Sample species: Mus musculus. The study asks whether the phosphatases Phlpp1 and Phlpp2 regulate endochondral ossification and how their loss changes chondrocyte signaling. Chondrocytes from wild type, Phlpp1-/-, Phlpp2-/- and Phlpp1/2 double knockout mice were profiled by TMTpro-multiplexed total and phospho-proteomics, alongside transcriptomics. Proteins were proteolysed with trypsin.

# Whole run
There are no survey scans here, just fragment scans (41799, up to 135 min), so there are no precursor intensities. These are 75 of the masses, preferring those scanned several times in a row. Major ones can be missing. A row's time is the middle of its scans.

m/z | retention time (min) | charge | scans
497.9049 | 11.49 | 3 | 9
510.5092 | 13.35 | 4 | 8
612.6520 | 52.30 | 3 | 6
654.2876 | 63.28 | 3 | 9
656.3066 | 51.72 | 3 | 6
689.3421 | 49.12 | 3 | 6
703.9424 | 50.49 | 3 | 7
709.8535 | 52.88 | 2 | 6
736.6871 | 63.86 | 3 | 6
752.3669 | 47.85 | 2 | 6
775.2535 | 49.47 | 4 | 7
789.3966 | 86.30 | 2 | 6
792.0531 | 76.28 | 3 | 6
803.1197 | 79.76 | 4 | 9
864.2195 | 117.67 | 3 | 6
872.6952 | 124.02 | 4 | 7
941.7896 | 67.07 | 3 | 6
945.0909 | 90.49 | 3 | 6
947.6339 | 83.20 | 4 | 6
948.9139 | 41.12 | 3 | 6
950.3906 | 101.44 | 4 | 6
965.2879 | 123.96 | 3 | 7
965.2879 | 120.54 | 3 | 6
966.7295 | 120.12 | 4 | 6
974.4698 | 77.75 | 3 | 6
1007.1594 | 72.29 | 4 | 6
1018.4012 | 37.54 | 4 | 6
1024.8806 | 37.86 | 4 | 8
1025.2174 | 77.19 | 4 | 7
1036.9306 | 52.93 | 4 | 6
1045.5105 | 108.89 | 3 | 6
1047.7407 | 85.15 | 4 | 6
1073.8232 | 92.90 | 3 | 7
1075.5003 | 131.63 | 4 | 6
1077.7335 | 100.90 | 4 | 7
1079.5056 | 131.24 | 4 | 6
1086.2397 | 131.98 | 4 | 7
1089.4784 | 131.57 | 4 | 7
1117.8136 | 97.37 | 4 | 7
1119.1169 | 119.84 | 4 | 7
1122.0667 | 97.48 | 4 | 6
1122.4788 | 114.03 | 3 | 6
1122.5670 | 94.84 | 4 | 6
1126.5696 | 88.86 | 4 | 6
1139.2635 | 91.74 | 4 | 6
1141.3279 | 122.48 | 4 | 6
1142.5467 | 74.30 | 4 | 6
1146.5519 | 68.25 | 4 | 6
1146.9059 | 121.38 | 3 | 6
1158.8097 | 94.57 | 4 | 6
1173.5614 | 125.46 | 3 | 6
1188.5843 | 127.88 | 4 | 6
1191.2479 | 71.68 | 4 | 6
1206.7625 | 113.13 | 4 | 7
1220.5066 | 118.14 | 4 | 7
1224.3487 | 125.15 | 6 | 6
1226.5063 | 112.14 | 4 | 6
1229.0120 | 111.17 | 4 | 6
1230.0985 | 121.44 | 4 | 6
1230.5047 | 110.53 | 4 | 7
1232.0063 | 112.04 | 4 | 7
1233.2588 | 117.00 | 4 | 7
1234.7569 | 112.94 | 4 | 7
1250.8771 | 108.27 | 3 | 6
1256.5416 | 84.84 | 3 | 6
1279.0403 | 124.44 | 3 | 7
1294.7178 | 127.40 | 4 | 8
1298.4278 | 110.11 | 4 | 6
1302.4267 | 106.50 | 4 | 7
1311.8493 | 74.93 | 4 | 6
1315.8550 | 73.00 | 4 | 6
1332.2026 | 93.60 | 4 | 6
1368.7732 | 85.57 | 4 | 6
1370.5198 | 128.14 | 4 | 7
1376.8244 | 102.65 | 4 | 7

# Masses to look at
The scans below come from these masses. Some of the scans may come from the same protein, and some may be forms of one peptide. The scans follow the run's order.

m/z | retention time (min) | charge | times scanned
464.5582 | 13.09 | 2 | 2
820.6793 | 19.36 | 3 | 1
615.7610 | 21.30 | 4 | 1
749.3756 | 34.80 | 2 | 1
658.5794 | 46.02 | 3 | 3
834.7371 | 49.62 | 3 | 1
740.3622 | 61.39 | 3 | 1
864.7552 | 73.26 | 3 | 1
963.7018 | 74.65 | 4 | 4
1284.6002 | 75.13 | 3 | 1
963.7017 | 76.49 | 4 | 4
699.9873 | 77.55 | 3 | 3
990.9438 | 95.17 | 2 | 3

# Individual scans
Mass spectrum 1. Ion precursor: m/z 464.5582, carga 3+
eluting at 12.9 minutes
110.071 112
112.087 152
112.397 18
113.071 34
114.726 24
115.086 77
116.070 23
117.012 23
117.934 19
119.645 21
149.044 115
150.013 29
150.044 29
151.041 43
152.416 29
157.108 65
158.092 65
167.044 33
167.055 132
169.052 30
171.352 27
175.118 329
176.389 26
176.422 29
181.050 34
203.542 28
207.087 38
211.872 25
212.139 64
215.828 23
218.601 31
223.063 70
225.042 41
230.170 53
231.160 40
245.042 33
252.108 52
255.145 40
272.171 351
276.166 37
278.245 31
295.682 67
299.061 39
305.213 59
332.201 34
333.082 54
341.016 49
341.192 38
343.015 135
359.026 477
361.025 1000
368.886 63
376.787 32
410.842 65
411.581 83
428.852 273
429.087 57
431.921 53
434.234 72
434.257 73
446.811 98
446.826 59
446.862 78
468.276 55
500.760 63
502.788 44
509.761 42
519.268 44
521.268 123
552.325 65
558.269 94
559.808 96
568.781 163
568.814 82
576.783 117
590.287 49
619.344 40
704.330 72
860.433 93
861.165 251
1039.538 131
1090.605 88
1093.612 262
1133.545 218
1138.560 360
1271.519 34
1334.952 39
Explained peaks:
175.118: y1
112.087: immonium R-NH3
521.268: y5
860.433: y8-H3PO4
434.257: b1
434.234: y4
704.330: y7-H3PO4
295.682: b2²⁺
158.092: y1-NH3
157.108: y1-H2O
305.213: tag ion
590.287: y6-H3PO4
509.761: b7-H3PO4²⁺
276.166: y2
Match: [TMTpro]-ERNS[Phospho]SGTTR
Confidence in the match: fairly high, 85%
Alternatives: anything else (very low, 15%)
From: Protein DEK (Dek, Q7TNV0)

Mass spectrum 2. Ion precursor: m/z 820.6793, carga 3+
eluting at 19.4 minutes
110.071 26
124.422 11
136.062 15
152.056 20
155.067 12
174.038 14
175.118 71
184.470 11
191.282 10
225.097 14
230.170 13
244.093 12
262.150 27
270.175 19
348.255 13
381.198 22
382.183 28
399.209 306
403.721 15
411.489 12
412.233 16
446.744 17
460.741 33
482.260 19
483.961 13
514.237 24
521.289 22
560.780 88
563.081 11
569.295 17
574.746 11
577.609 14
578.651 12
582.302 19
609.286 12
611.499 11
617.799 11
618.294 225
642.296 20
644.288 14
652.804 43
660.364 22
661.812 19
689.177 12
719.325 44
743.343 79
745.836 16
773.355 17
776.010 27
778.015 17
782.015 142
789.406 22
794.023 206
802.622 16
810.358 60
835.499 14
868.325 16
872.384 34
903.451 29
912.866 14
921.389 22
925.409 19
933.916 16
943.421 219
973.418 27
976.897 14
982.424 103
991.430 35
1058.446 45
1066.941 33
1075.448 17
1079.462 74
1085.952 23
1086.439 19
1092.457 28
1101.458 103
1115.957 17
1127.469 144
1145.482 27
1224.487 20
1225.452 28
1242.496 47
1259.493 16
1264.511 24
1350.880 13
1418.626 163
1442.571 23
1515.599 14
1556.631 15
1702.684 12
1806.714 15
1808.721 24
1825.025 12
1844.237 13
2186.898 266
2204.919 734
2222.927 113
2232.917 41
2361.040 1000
Explained peaks:
399.209: y3
618.294: b8²⁺
943.421: y8
1127.469: y10-H3PO4
982.424: b15-H3PO4²⁺
560.780: b7²⁺
743.343: y6
175.118: y1
810.358: b12-H3PO4²⁺
1242.496: y11-H3PO4
1058.446: y9
652.804: b9-H3PO4²⁺
872.384: y7
460.741: b5²⁺
903.451: b5-NH3
1225.452: y10
382.183: y3-NH3
262.150: y2
110.071: immonium H
514.237: y4
1442.571: y13-H3PO4
521.289: b2
789.406: b4-NH3
921.389: y16-H3PO4²⁺
660.364: b3-NH3
381.198: y3-H2O
642.296: y5
925.409: y8-H2O
745.836: b11-H3PO4²⁺
1556.631: y14-H3PO4
403.721: b4²⁺
609.286: b8-H2O²⁺
Match: [TMTpro]-SERENAEDS[Phospho]DAETQDHSR
Confidence in the match: high, 99%
Alternatives: none
From: Oxysterol-binding protein-related protein 5 (Osbpl5, Q9ER64)

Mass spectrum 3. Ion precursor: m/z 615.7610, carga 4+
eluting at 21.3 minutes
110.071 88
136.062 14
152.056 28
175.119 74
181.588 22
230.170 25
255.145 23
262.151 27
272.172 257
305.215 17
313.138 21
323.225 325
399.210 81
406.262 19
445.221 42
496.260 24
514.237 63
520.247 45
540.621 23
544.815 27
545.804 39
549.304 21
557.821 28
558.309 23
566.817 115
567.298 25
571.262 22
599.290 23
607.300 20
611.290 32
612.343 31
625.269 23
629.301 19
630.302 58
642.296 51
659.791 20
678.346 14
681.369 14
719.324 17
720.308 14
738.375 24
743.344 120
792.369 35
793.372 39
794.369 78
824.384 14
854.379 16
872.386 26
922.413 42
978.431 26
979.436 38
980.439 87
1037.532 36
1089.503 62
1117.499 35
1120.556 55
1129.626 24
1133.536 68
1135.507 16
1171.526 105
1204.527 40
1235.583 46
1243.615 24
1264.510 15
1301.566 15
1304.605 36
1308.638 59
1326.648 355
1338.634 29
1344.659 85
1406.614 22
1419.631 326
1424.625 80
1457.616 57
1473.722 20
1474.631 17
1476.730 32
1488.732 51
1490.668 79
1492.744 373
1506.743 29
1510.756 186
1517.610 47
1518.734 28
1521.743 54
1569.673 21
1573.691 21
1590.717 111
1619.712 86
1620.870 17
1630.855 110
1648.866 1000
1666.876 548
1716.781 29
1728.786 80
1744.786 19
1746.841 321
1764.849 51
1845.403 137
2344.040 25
Same neutral mass as scan 2, at another charge, but 2 min later. Recurring here: scan 2's y1, y2, y3, y4, y5, y6 and y7.
Explained peaks:
1419.631: b10-H3PO4
743.344: y6
110.071: immonium H
1619.712: b12-H3PO4
399.210: y3
1490.668: b11-H3PO4
175.119: y1
514.237: y4
1120.556: b7
642.296: y5
1517.610: b10
1235.583: b8
1304.605: b9-H3PO4
262.151: y2
872.386: y7
496.260: b6²⁺
625.269: y5-NH3
313.138: y5-NH3²⁺
305.215: tag ion
854.379: y7-H2O
Match: [TMTpro]-SERENAEDS[Phospho]DAETQDHSR
Confidence in the match: high, 99%
Alternatives: none
From: Oxysterol-binding protein-related protein 5 (Osbpl5, Q9ER64)

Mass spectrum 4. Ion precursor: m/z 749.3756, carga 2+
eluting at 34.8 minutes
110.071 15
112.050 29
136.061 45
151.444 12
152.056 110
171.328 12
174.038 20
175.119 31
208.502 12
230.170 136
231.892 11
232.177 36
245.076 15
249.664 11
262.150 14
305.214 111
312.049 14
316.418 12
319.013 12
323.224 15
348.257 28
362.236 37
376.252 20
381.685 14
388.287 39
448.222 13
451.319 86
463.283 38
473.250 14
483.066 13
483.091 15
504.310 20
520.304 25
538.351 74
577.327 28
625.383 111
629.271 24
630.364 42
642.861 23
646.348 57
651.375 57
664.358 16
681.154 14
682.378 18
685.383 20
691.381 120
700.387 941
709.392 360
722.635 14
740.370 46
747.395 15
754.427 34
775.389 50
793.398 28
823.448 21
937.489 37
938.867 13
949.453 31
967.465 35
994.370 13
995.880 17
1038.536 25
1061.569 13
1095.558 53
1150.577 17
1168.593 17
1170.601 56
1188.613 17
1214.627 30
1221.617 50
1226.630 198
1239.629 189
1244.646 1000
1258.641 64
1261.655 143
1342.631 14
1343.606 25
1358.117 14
Explained peaks:
700.387: p-H3PO4²⁺
305.214: tag ion
625.383: y3
451.319: y1
538.351: y2
646.348: b5-H3PO4
775.389: b6-H3PO4
740.370: p-H2O²⁺
463.283: b2
937.489: y7-H3PO4
362.236: b1
754.427: y4
949.453: b8-H3PO4
577.327: b4
520.304: b3
1038.536: y8-H3PO4
823.448: y5-H3PO4
Match: [TMTpro]-GTGGS[Phospho]ESSK[TMTpro]
Confidence in the match: fairly high, 95%
Alternatives: [TMTpro]-GTGGSES[Phospho]SK[TMTpro] (very low, 5%)
Localization is not certain.
From: SUN domain-containing protein 2 (Sun2, Q8BJS4)

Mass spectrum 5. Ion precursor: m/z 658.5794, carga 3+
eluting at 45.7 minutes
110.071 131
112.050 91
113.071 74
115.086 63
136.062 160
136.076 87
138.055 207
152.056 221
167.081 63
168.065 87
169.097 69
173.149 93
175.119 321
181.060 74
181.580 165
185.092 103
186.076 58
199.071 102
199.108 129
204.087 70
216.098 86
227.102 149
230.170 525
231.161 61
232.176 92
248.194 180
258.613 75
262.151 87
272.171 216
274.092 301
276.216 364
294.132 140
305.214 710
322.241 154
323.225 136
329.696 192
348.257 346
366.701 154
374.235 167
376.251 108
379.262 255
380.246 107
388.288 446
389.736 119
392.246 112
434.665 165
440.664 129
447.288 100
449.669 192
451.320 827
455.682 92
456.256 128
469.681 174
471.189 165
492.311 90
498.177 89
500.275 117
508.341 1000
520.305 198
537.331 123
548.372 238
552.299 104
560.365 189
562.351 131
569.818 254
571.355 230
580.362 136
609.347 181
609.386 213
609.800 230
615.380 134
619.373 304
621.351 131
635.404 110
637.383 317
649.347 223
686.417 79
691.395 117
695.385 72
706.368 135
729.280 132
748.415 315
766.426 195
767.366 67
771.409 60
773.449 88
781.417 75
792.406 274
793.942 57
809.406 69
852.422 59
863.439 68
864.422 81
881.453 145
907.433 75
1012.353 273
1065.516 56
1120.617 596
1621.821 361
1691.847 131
Explained peaks: nothing assigned
Match: not identified

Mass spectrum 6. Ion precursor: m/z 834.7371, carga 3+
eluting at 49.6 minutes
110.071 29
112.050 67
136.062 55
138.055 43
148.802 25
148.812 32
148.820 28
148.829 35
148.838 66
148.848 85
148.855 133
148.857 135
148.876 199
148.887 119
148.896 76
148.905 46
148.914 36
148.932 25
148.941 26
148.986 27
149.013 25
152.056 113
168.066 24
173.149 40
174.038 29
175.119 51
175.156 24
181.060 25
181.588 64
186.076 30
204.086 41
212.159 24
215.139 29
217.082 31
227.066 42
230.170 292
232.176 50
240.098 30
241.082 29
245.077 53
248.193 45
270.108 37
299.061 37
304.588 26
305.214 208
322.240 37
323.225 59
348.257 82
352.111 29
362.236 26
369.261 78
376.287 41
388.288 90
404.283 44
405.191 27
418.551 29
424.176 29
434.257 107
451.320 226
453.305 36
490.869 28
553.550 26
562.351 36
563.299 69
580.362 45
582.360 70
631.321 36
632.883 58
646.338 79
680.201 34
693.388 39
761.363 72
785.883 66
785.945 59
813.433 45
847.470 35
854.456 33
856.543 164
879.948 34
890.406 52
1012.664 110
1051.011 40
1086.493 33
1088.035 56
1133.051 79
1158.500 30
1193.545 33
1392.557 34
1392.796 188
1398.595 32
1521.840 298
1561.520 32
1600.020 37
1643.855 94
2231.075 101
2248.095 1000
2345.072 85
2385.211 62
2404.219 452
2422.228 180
Explained peaks:
451.320: y1
305.214: tag ion
1012.664: y3
434.257: b1
1643.855: y8
646.338: b3-H3PO4
761.363: b4-H3PO4
563.299: b2
890.406: b5-H3PO4
580.362: y2
813.433: y8-H2O²⁺
693.388: y6²⁺
562.351: y2-H2O
879.948: y9²⁺
1392.557: b9-H3PO4
Match: [TMTpro]-EET[Phospho]DEEEEDK[TMTpro]EK[TMTpro]
Confidence in the match: fairly high, 90%
Alternatives: none
From: DNA polymerase epsilon catalytic subunit A (Pole, Q9WVF7)

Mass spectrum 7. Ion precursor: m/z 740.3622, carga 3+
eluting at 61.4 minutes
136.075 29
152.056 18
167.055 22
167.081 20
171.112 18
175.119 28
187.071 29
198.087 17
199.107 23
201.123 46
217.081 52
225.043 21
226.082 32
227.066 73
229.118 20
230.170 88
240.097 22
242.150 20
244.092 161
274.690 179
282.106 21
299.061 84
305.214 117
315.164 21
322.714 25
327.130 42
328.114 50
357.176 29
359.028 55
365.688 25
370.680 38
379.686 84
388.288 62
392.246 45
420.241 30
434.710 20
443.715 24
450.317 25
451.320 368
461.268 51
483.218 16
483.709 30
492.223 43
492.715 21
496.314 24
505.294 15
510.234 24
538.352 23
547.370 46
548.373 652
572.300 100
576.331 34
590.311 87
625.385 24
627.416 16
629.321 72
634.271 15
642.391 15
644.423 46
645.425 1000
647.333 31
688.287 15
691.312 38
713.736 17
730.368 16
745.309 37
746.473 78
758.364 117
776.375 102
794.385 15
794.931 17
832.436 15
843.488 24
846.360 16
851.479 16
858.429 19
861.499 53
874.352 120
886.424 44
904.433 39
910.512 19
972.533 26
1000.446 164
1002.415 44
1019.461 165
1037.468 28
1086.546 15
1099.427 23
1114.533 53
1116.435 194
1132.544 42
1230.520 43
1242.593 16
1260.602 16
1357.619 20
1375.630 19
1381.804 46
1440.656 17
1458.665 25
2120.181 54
Explained peaks:
645.425: y3
548.373: y2
451.320: y1
274.690: y2²⁺
1019.461: b7-H3PO4
244.092: internal QD
874.352: b5
305.214: tag ion
776.375: b5-H3PO4
590.311: b3-H3PO4
746.473: y4
861.499: y5
217.081: internal DT
461.268: b2-H3PO4
201.123: internal DL-CO
392.246: b1
1002.415: b6
1230.520: b8
1132.544: b8-H3PO4
904.433: b6-H3PO4
745.309: b4
647.333: b4-H3PO4
187.071: internal EG
357.176: internal QDL
972.533: y6-NH3
843.488: y5-H2O
199.107: internal TP
1099.427: b7-H2O
242.150: internal LQ
229.118: internal DL
1375.630: b10-H3PO4
171.112: internal TP-CO
1260.602: b9-H3PO4
846.360: a5
627.416: y3-H2O
688.287: b3
Match: [TMTpro]-SS[Phospho]EGEQDLQDTPPK[TMTpro]
Confidence in the match: high, 98%
Alternatives: none
From: Ribosomal RNA processing protein 1 homolog A (Rrp1, P56183)

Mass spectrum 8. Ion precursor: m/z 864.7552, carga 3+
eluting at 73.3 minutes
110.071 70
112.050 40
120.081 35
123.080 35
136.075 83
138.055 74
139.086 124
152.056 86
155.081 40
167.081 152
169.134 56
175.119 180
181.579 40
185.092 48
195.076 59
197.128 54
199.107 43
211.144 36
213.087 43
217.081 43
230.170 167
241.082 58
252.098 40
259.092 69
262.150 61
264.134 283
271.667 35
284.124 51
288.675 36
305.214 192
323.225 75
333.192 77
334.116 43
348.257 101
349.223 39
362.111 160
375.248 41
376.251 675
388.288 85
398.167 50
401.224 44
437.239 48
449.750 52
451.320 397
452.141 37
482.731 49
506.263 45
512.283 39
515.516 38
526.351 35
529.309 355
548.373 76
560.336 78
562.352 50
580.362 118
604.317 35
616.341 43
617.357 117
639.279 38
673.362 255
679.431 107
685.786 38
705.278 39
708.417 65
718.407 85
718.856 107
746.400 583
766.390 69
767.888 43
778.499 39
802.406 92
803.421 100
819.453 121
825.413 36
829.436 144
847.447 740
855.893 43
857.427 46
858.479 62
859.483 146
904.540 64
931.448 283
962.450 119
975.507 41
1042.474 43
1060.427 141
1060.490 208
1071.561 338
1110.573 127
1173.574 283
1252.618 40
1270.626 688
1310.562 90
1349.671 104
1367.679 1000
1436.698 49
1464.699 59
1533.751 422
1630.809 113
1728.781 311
Explained peaks: nothing assigned
Match: no peptide assigned

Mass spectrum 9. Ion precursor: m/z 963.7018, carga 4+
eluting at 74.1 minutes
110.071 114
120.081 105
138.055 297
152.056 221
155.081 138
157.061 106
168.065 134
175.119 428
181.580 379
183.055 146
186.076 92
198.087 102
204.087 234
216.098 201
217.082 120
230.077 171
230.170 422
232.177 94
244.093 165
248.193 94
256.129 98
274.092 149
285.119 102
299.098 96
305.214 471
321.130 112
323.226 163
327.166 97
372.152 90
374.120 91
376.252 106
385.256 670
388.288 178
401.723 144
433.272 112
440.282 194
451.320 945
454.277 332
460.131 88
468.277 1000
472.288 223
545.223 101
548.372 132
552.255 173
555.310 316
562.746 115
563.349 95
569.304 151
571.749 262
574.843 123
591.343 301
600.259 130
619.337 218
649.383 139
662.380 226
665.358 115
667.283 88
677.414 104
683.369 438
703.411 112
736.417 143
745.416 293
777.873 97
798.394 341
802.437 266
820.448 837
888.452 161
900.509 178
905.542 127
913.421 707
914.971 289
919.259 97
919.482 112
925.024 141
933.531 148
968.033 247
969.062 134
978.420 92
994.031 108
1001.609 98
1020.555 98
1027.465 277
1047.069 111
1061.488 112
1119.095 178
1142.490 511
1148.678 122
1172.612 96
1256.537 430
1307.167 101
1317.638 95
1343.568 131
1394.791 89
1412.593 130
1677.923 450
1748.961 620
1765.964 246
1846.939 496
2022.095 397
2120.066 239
Explained peaks:
468.277: b1
913.421: b5
385.256: y3
1748.961: y14-H3PO4
1142.490: b7
1846.939: y14
305.214: tag ion
1677.923: y13-H3PO4
683.369: b3
1256.537: b9
175.119: y1
2022.095: y17-H3PO4
798.394: b4
454.277: y4-H3PO4
555.310: b2
914.971: y14-H2O²⁺
1027.465: b6
968.033: y16-H3PO4²⁺
2120.066: y17
216.098: internal SQ
440.282: a1
1119.095: y20-H3PO4²⁺
552.255: y4
230.077: internal DN
244.093: internal QD
888.452: y13²⁺
569.304: y5-H3PO4
1343.568: b10
1412.593: b11-H2O
574.843: y7-H3PO4²⁺
1148.678: y7-H3PO4
665.358: b3-H2O
703.411: y10-H3PO4²⁺
1047.069: y18-H3PO4²⁺
120.081: immonium F
198.087: internal SQ-H2O
1001.609: y6-H3PO4
667.283: y5
460.131: internal DDND
Match: [TMTpro]-YSQDDNDGGSSSSGASSVAGSQGTVFK[TMTpro]DS[Phospho]PLR
Confidence in the match: high, 99%
Alternatives: none
From: SUN domain-containing protein 2 (Sun2, Q8BJS4)

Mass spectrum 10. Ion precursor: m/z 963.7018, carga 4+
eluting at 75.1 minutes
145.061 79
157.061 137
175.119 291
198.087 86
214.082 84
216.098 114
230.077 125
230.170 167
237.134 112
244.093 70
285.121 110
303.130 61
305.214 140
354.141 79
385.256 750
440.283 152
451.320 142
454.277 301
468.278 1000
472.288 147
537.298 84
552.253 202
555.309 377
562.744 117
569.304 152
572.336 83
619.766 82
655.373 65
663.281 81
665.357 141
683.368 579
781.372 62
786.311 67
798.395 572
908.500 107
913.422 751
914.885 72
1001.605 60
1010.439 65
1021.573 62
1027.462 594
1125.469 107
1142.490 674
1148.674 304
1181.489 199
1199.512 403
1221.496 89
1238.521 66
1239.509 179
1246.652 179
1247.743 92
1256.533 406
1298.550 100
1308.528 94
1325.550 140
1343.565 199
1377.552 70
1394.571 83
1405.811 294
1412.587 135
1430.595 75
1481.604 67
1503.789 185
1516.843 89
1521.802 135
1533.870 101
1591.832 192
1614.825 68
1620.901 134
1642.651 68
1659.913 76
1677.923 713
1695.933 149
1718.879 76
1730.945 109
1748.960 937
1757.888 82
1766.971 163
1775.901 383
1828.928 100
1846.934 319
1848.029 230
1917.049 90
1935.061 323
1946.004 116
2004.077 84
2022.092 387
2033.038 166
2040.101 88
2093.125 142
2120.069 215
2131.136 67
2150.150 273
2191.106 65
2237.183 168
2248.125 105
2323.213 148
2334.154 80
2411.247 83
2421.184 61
Same precursor as scan 9. Shared peaks include that scan's b7, b9, b10, y1, y3, y4, y14 and y17.
Explained peaks:
468.278: b1
1748.960: y14-H3PO4
913.422: b5
385.256: y3
1677.923: y13-H3PO4
1142.490: b7
1027.462: b6
683.368: b3
798.395: b4
1256.533: b9
1199.512: b8
2022.092: y17-H3PO4
1775.901: y13
555.309: b2
1935.061: y16-H3PO4
1846.934: y14
1148.674: y7-H3PO4
454.277: y4-H3PO4
1405.811: y10-H3PO4
175.119: y1
2150.150: y19-H3PO4
1848.029: y15-H3PO4
2120.069: y17
552.253: y4
1343.565: b10
1503.789: y10
1239.509: b9-NH3
1246.652: y7
2237.183: y20-H3PO4
2033.038: y16
569.304: y5-H3PO4
440.283: a1
2093.125: y18-H3PO4
665.357: b3-H2O
1325.550: b10-H2O
305.214: tag ion
1412.587: b11-H2O
1620.901: y12-H3PO4
230.077: internal DN
1946.004: y15
216.098: internal SQ
1125.469: b7-NH3
2248.125: y19
1533.870: y11-H3PO4
1828.928: y14-H2O
1247.743: y8-H3PO4
198.087: internal SQ-H2O
537.298: b2-H2O
2411.247: y22-H3PO4
1757.888: y13-H2O
145.061: internal GS
1718.879: y12
1430.595: b11
244.093: internal QD
1614.825: y11-NH3
1238.521: b9-H2O
655.373: a3
1010.439: b6-NH3
2191.106: y18
781.372: b4-NH3
303.130: internal SSGA
1001.605: y6-H3PO4
Match: [TMTpro]-YSQDDNDGGSSSSGASSVAGSQGTVFK[TMTpro]DS[Phospho]PLR
Confidence in the match: high, 99%
Alternatives: none
From: SUN domain-containing protein 2 (Sun2, Q8BJS4)

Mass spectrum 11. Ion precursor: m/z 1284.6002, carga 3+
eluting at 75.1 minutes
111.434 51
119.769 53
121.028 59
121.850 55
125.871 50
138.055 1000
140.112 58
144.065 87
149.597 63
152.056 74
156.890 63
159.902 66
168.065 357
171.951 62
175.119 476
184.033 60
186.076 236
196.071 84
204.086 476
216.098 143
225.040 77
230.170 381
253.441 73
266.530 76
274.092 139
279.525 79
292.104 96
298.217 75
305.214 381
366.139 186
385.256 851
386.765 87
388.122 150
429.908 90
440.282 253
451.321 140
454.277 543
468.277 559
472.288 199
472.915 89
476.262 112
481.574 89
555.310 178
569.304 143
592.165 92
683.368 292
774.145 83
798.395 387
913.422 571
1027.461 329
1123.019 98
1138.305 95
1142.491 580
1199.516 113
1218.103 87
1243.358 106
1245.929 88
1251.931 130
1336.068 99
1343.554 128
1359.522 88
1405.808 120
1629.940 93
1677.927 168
The same neutral mass as scan 9, at another charge. The peaks in common include scan 9's b3, b4, b5, b6, b7, b10, y1 and y3.
Explained peaks:
385.256: y3
1142.491: b7
913.422: b5
468.277: b1
454.277: y4-H3PO4
175.119: y1
798.395: b4
305.214: tag ion
1027.461: b6
683.368: b3
440.282: a1
555.310: b2
1677.927: y13-H3PO4
569.304: y5-H3PO4
216.098: internal SQ
1251.931: p-H3PO4³⁺
1343.554: b10
1405.808: y10-H3PO4
1199.516: b8
Match: [TMTpro]-YSQDDNDGGSSSSGASSVAGSQGTVFK[TMTpro]DS[Phospho]PLR
Confidence in the match: fairly high, 85%
Alternatives: anything else (very low, 15%)
From: SUN domain-containing protein 2 (Sun2, Q8BJS4)

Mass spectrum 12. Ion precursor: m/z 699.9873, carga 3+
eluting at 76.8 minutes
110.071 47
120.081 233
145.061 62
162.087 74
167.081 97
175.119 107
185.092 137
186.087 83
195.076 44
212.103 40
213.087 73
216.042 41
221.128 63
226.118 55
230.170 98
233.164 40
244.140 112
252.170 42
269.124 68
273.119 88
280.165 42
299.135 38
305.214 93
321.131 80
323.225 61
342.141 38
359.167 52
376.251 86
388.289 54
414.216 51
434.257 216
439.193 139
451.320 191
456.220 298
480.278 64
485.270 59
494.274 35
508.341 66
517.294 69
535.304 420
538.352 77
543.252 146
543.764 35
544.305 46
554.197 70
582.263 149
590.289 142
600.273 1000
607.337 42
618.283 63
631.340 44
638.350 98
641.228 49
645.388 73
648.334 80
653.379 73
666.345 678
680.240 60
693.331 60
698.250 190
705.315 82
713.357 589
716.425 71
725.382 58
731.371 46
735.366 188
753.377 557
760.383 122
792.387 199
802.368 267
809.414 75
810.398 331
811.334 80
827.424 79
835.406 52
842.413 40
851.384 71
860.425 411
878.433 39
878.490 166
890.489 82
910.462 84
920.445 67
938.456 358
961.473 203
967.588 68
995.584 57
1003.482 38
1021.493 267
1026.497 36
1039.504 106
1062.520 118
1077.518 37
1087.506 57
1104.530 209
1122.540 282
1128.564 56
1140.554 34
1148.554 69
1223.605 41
Explained peaks:
600.273: y6-H3PO4
666.345: b3
713.357: y7-H3PO4
753.377: b4
535.304: b2
860.425: y8-H3PO4
938.456: b6
810.398: b5
456.220: y4-H3PO4
1122.540: b8-H2O
1021.493: b7-H2O
120.081: immonium F
434.257: b1
961.473: y9-H3PO4
792.387: b5-H2O
698.250: y6
735.366: b4-H2O
543.252: y5-H3PO4
185.092: internal SP
1062.520: y10-H3PO4
244.140: y2-H3PO4
175.119: y1
1039.504: b7
638.350: a3
167.081: internal SP-H2O
305.214: tag ion
273.119: internal SGQ
910.462: a6
186.087: internal GQ
648.334: b3-H2O
811.334: y7
213.087: internal PD
554.197: y4
517.294: b2-H2O
920.445: b6-H2O
145.061: internal SG
680.240: y6-H2O
725.382: a4
359.167: y3-H3PO4
641.228: y5
1140.554: b8
Match: [TMTpro]-ETMSGQTTFLGSPDS[Phospho]R
Confidence in the match: high, 99%
Alternatives: none
From: Oxysterol-binding protein-related protein 5 (Osbpl5, Q9ER64)

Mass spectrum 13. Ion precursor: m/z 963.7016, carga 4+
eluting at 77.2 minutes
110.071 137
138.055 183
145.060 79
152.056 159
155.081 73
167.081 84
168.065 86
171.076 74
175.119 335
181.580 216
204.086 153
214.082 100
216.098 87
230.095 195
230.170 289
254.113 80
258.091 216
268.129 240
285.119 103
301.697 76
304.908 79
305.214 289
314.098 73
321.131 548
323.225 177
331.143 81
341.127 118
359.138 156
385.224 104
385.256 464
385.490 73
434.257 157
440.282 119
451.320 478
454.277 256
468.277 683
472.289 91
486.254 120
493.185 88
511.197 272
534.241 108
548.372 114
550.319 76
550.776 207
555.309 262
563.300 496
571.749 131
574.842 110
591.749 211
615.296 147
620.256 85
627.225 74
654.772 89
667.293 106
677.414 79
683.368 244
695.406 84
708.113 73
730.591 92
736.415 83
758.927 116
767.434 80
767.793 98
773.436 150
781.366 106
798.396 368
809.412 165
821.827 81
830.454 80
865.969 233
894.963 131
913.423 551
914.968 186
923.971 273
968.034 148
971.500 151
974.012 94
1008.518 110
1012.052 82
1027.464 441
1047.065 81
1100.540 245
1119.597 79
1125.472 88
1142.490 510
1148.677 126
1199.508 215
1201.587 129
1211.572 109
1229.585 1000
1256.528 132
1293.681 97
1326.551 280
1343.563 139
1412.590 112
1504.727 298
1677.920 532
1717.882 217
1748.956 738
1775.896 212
Same precursor as scan 9, but 3 min later. Shared peaks include scan 9's b4, b5, b6, b7, b9, b10, y1 and y3.
Explained peaks:
1748.956: y14-H3PO4
468.277: b1
913.423: b5
1677.920: y13-H3PO4
1142.490: b7
385.256: y3
1027.464: b6
798.396: b4
175.119: y1
305.214: tag ion
923.971: y14²⁺
555.309: b2
454.277: y4-H3PO4
683.368: b3
1199.508: b8
1775.896: y13
914.968: y14-H2O²⁺
968.034: y16-H3PO4²⁺
1343.563: b10
1256.528: b9
1148.677: y7-H3PO4
440.282: a1
1412.590: b11-H2O
574.842: y7-H3PO4²⁺
534.241: y4-H2O
781.366: b4-NH3
1125.472: b7-NH3
216.098: internal SQ
695.406: internal FK[TMTpro]D
1047.065: y18-H3PO4²⁺
767.434: y11-H3PO4²⁺
145.060: internal GS
Match: [TMTpro]-YSQDDNDGGSSSSGASSVAGSQGTVFK[TMTpro]DS[Phospho]PLR
Confidence in the match: high, 99%
Alternatives: none
From: SUN domain-containing protein 2 (Sun2, Q8BJS4)

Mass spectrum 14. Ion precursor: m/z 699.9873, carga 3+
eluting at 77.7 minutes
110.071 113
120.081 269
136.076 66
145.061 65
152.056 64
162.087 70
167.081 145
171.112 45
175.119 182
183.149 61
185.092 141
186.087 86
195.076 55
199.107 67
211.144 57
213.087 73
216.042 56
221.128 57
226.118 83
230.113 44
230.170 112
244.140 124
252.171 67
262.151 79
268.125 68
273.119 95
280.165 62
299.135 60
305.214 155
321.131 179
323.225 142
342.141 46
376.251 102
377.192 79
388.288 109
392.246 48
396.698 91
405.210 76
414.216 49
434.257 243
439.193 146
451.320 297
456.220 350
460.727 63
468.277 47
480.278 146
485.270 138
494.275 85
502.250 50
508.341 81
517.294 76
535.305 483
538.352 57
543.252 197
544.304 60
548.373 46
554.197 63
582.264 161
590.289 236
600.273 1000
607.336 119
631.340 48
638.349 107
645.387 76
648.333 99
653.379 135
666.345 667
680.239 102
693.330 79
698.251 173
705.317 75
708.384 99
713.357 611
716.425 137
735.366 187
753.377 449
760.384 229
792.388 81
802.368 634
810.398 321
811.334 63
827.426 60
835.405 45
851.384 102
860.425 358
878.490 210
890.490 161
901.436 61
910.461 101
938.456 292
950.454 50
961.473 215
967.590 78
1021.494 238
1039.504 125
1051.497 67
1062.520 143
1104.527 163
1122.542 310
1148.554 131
The same precursor as scan 12. The peaks in common include that scan's b4, b5, b6, b7, y1, y4, y6 and y7.
Explained peaks:
600.273: y6-H3PO4
666.345: b3
713.357: y7-H3PO4
535.305: b2
753.377: b4
860.425: y8-H3PO4
456.220: y4-H3PO4
810.398: b5
1122.542: b8-H2O
938.456: b6
120.081: immonium F
434.257: b1
1021.494: b7-H2O
961.473: y9-H3PO4
543.252: y5-H3PO4
735.366: b4-H2O
175.119: y1
698.251: y6
305.214: tag ion
167.081: internal SP-H2O
1062.520: y10-H3PO4
185.092: internal SP
1039.504: b7
244.140: y2-H3PO4
638.349: a3
680.239: y6-H2O
910.461: a6
648.333: b3-H2O
273.119: internal SGQ
186.087: internal GQ
792.388: b5-H2O
405.210: internal FLGS
517.294: b2-H2O
213.087: internal PD
145.061: internal SG
811.334: y7
554.197: y4
171.112: internal LG
230.113: internal QT
Match: [TMTpro]-ETMSGQTTFLGSPDS[Phospho]R
Confidence in the match: high, 99%
Alternatives: none
From: Oxysterol-binding protein-related protein 5 (Osbpl5, Q9ER64)

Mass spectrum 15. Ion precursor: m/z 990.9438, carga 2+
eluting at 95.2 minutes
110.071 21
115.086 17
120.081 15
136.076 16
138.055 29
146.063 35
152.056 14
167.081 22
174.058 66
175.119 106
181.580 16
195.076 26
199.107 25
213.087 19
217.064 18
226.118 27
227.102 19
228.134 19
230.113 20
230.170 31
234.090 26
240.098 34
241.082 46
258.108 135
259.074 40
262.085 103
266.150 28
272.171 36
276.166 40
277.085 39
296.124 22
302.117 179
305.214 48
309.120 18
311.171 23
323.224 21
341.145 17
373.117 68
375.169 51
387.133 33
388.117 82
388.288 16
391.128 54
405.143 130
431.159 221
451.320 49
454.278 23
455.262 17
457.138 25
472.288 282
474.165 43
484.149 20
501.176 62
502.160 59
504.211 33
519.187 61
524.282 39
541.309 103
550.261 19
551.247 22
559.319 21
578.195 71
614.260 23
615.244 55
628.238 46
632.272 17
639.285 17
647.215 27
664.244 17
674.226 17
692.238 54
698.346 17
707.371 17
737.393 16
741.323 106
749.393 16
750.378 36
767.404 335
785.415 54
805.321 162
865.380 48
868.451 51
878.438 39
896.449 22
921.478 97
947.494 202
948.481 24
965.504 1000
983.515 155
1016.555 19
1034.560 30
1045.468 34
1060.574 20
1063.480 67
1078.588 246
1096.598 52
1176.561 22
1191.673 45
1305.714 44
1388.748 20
Explained peaks:
965.504: y9-H3PO4
767.404: y7-H3PO4
472.288: y4
1078.588: y10-H3PO4
431.159: b3
302.117: b2
805.321: b6
258.108: internal QE
405.143: internal QEM[Oxidation]
175.119: y1
741.323: b6-CH4SO
541.309: y5-H3PO4
262.085: internal M[Oxidation]N
578.195: b4
373.117: internal EM[Oxidation]N-H2O
1063.480: y9
174.058: b1
519.187: internal QEM[Oxidation]N
391.128: internal EM[Oxidation]N
692.238: b5
868.451: y8-H3PO4
375.169: internal M[Oxidation]NL
865.380: y7
628.238: b5-CH4SO
1191.673: y11-H3PO4
1305.714: y12-H3PO4
276.166: y2
259.074: internal EM[Oxidation]-H2O
277.085: internal EM[Oxidation]
146.063: a1
240.098: internal QE-H2O
1045.468: y9-H2O
387.133: internal QEM[Oxidation]-H2O
504.211: internal EM[Oxidation]NL
234.090: internal M[Oxidation]N-CO
199.107: internal PT
454.278: y4-H2O
1176.561: y10
230.113: internal QE-CO
227.102: internal PE
228.134: internal NL
674.226: b5-H2O
455.262: y4-NH3
664.244: a5
639.285: y5
Match: [Acetyl]-MQEM[Oxidation]NLLPTPES[Phospho]PVTR
Confidence in the match: high, 98%
Alternatives: none
From: 26S proteasome regulatory subunit 6A (Psmc3, O88685)

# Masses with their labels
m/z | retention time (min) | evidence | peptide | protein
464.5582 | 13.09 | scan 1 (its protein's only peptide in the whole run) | [TMTpro]-ERNS[Phospho]SGTTR | Dek (rests on one peptide)
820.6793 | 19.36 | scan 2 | [TMTpro]-SERENAEDS[Phospho]DAETQDHSR | Osbpl5
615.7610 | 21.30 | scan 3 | [TMTpro]-SERENAEDS[Phospho]DAETQDHSR | Osbpl5
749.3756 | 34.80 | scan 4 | [TMTpro]-GTGGS[Phospho]ESSK[TMTpro] (site uncertain) | Sun2
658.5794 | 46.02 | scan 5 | no label | -
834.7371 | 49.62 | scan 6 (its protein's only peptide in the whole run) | [TMTpro]-EET[Phospho]DEEEEDK[TMTpro]EK[TMTpro] | Pole (rests on one peptide)
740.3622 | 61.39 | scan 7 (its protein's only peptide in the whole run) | [TMTpro]-SS[Phospho]EGEQDLQDTPPK[TMTpro] | Rrp1 (rests on one peptide)
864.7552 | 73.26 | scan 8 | no label | -
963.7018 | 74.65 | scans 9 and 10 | [TMTpro]-YSQDDNDGGSSSSGASSVAGSQGTVFK[TMTpro]DS[Phospho]PLR | Sun2
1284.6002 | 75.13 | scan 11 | [TMTpro]-YSQDDNDGGSSSSGASSVAGSQGTVFK[TMTpro]DS[Phospho]PLR | Sun2
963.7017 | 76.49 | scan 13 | [TMTpro]-YSQDDNDGGSSSSGASSVAGSQGTVFK[TMTpro]DS[Phospho]PLR | Sun2
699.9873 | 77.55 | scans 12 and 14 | [TMTpro]-ETMSGQTTFLGSPDS[Phospho]R | Osbpl5
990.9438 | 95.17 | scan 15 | [Acetyl]-MQEM[Oxidation]NLLPTPES[Phospho]PVTR | Psmc3

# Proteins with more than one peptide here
- Scans 2, 3, 12 and 14: 2 peptides of Oxysterol-binding protein-related protein 5 (Osbpl5, Q9ER64). These scans cover residues 303-320 and 735-750 of its 874 residues.
- Scans 4, 9, 10, 11 and 13: 2 peptides of SUN domain-containing protein 2 (Sun2, Q8BJS4). These scans cover residues 11-42 and 116-124 of its 731 residues.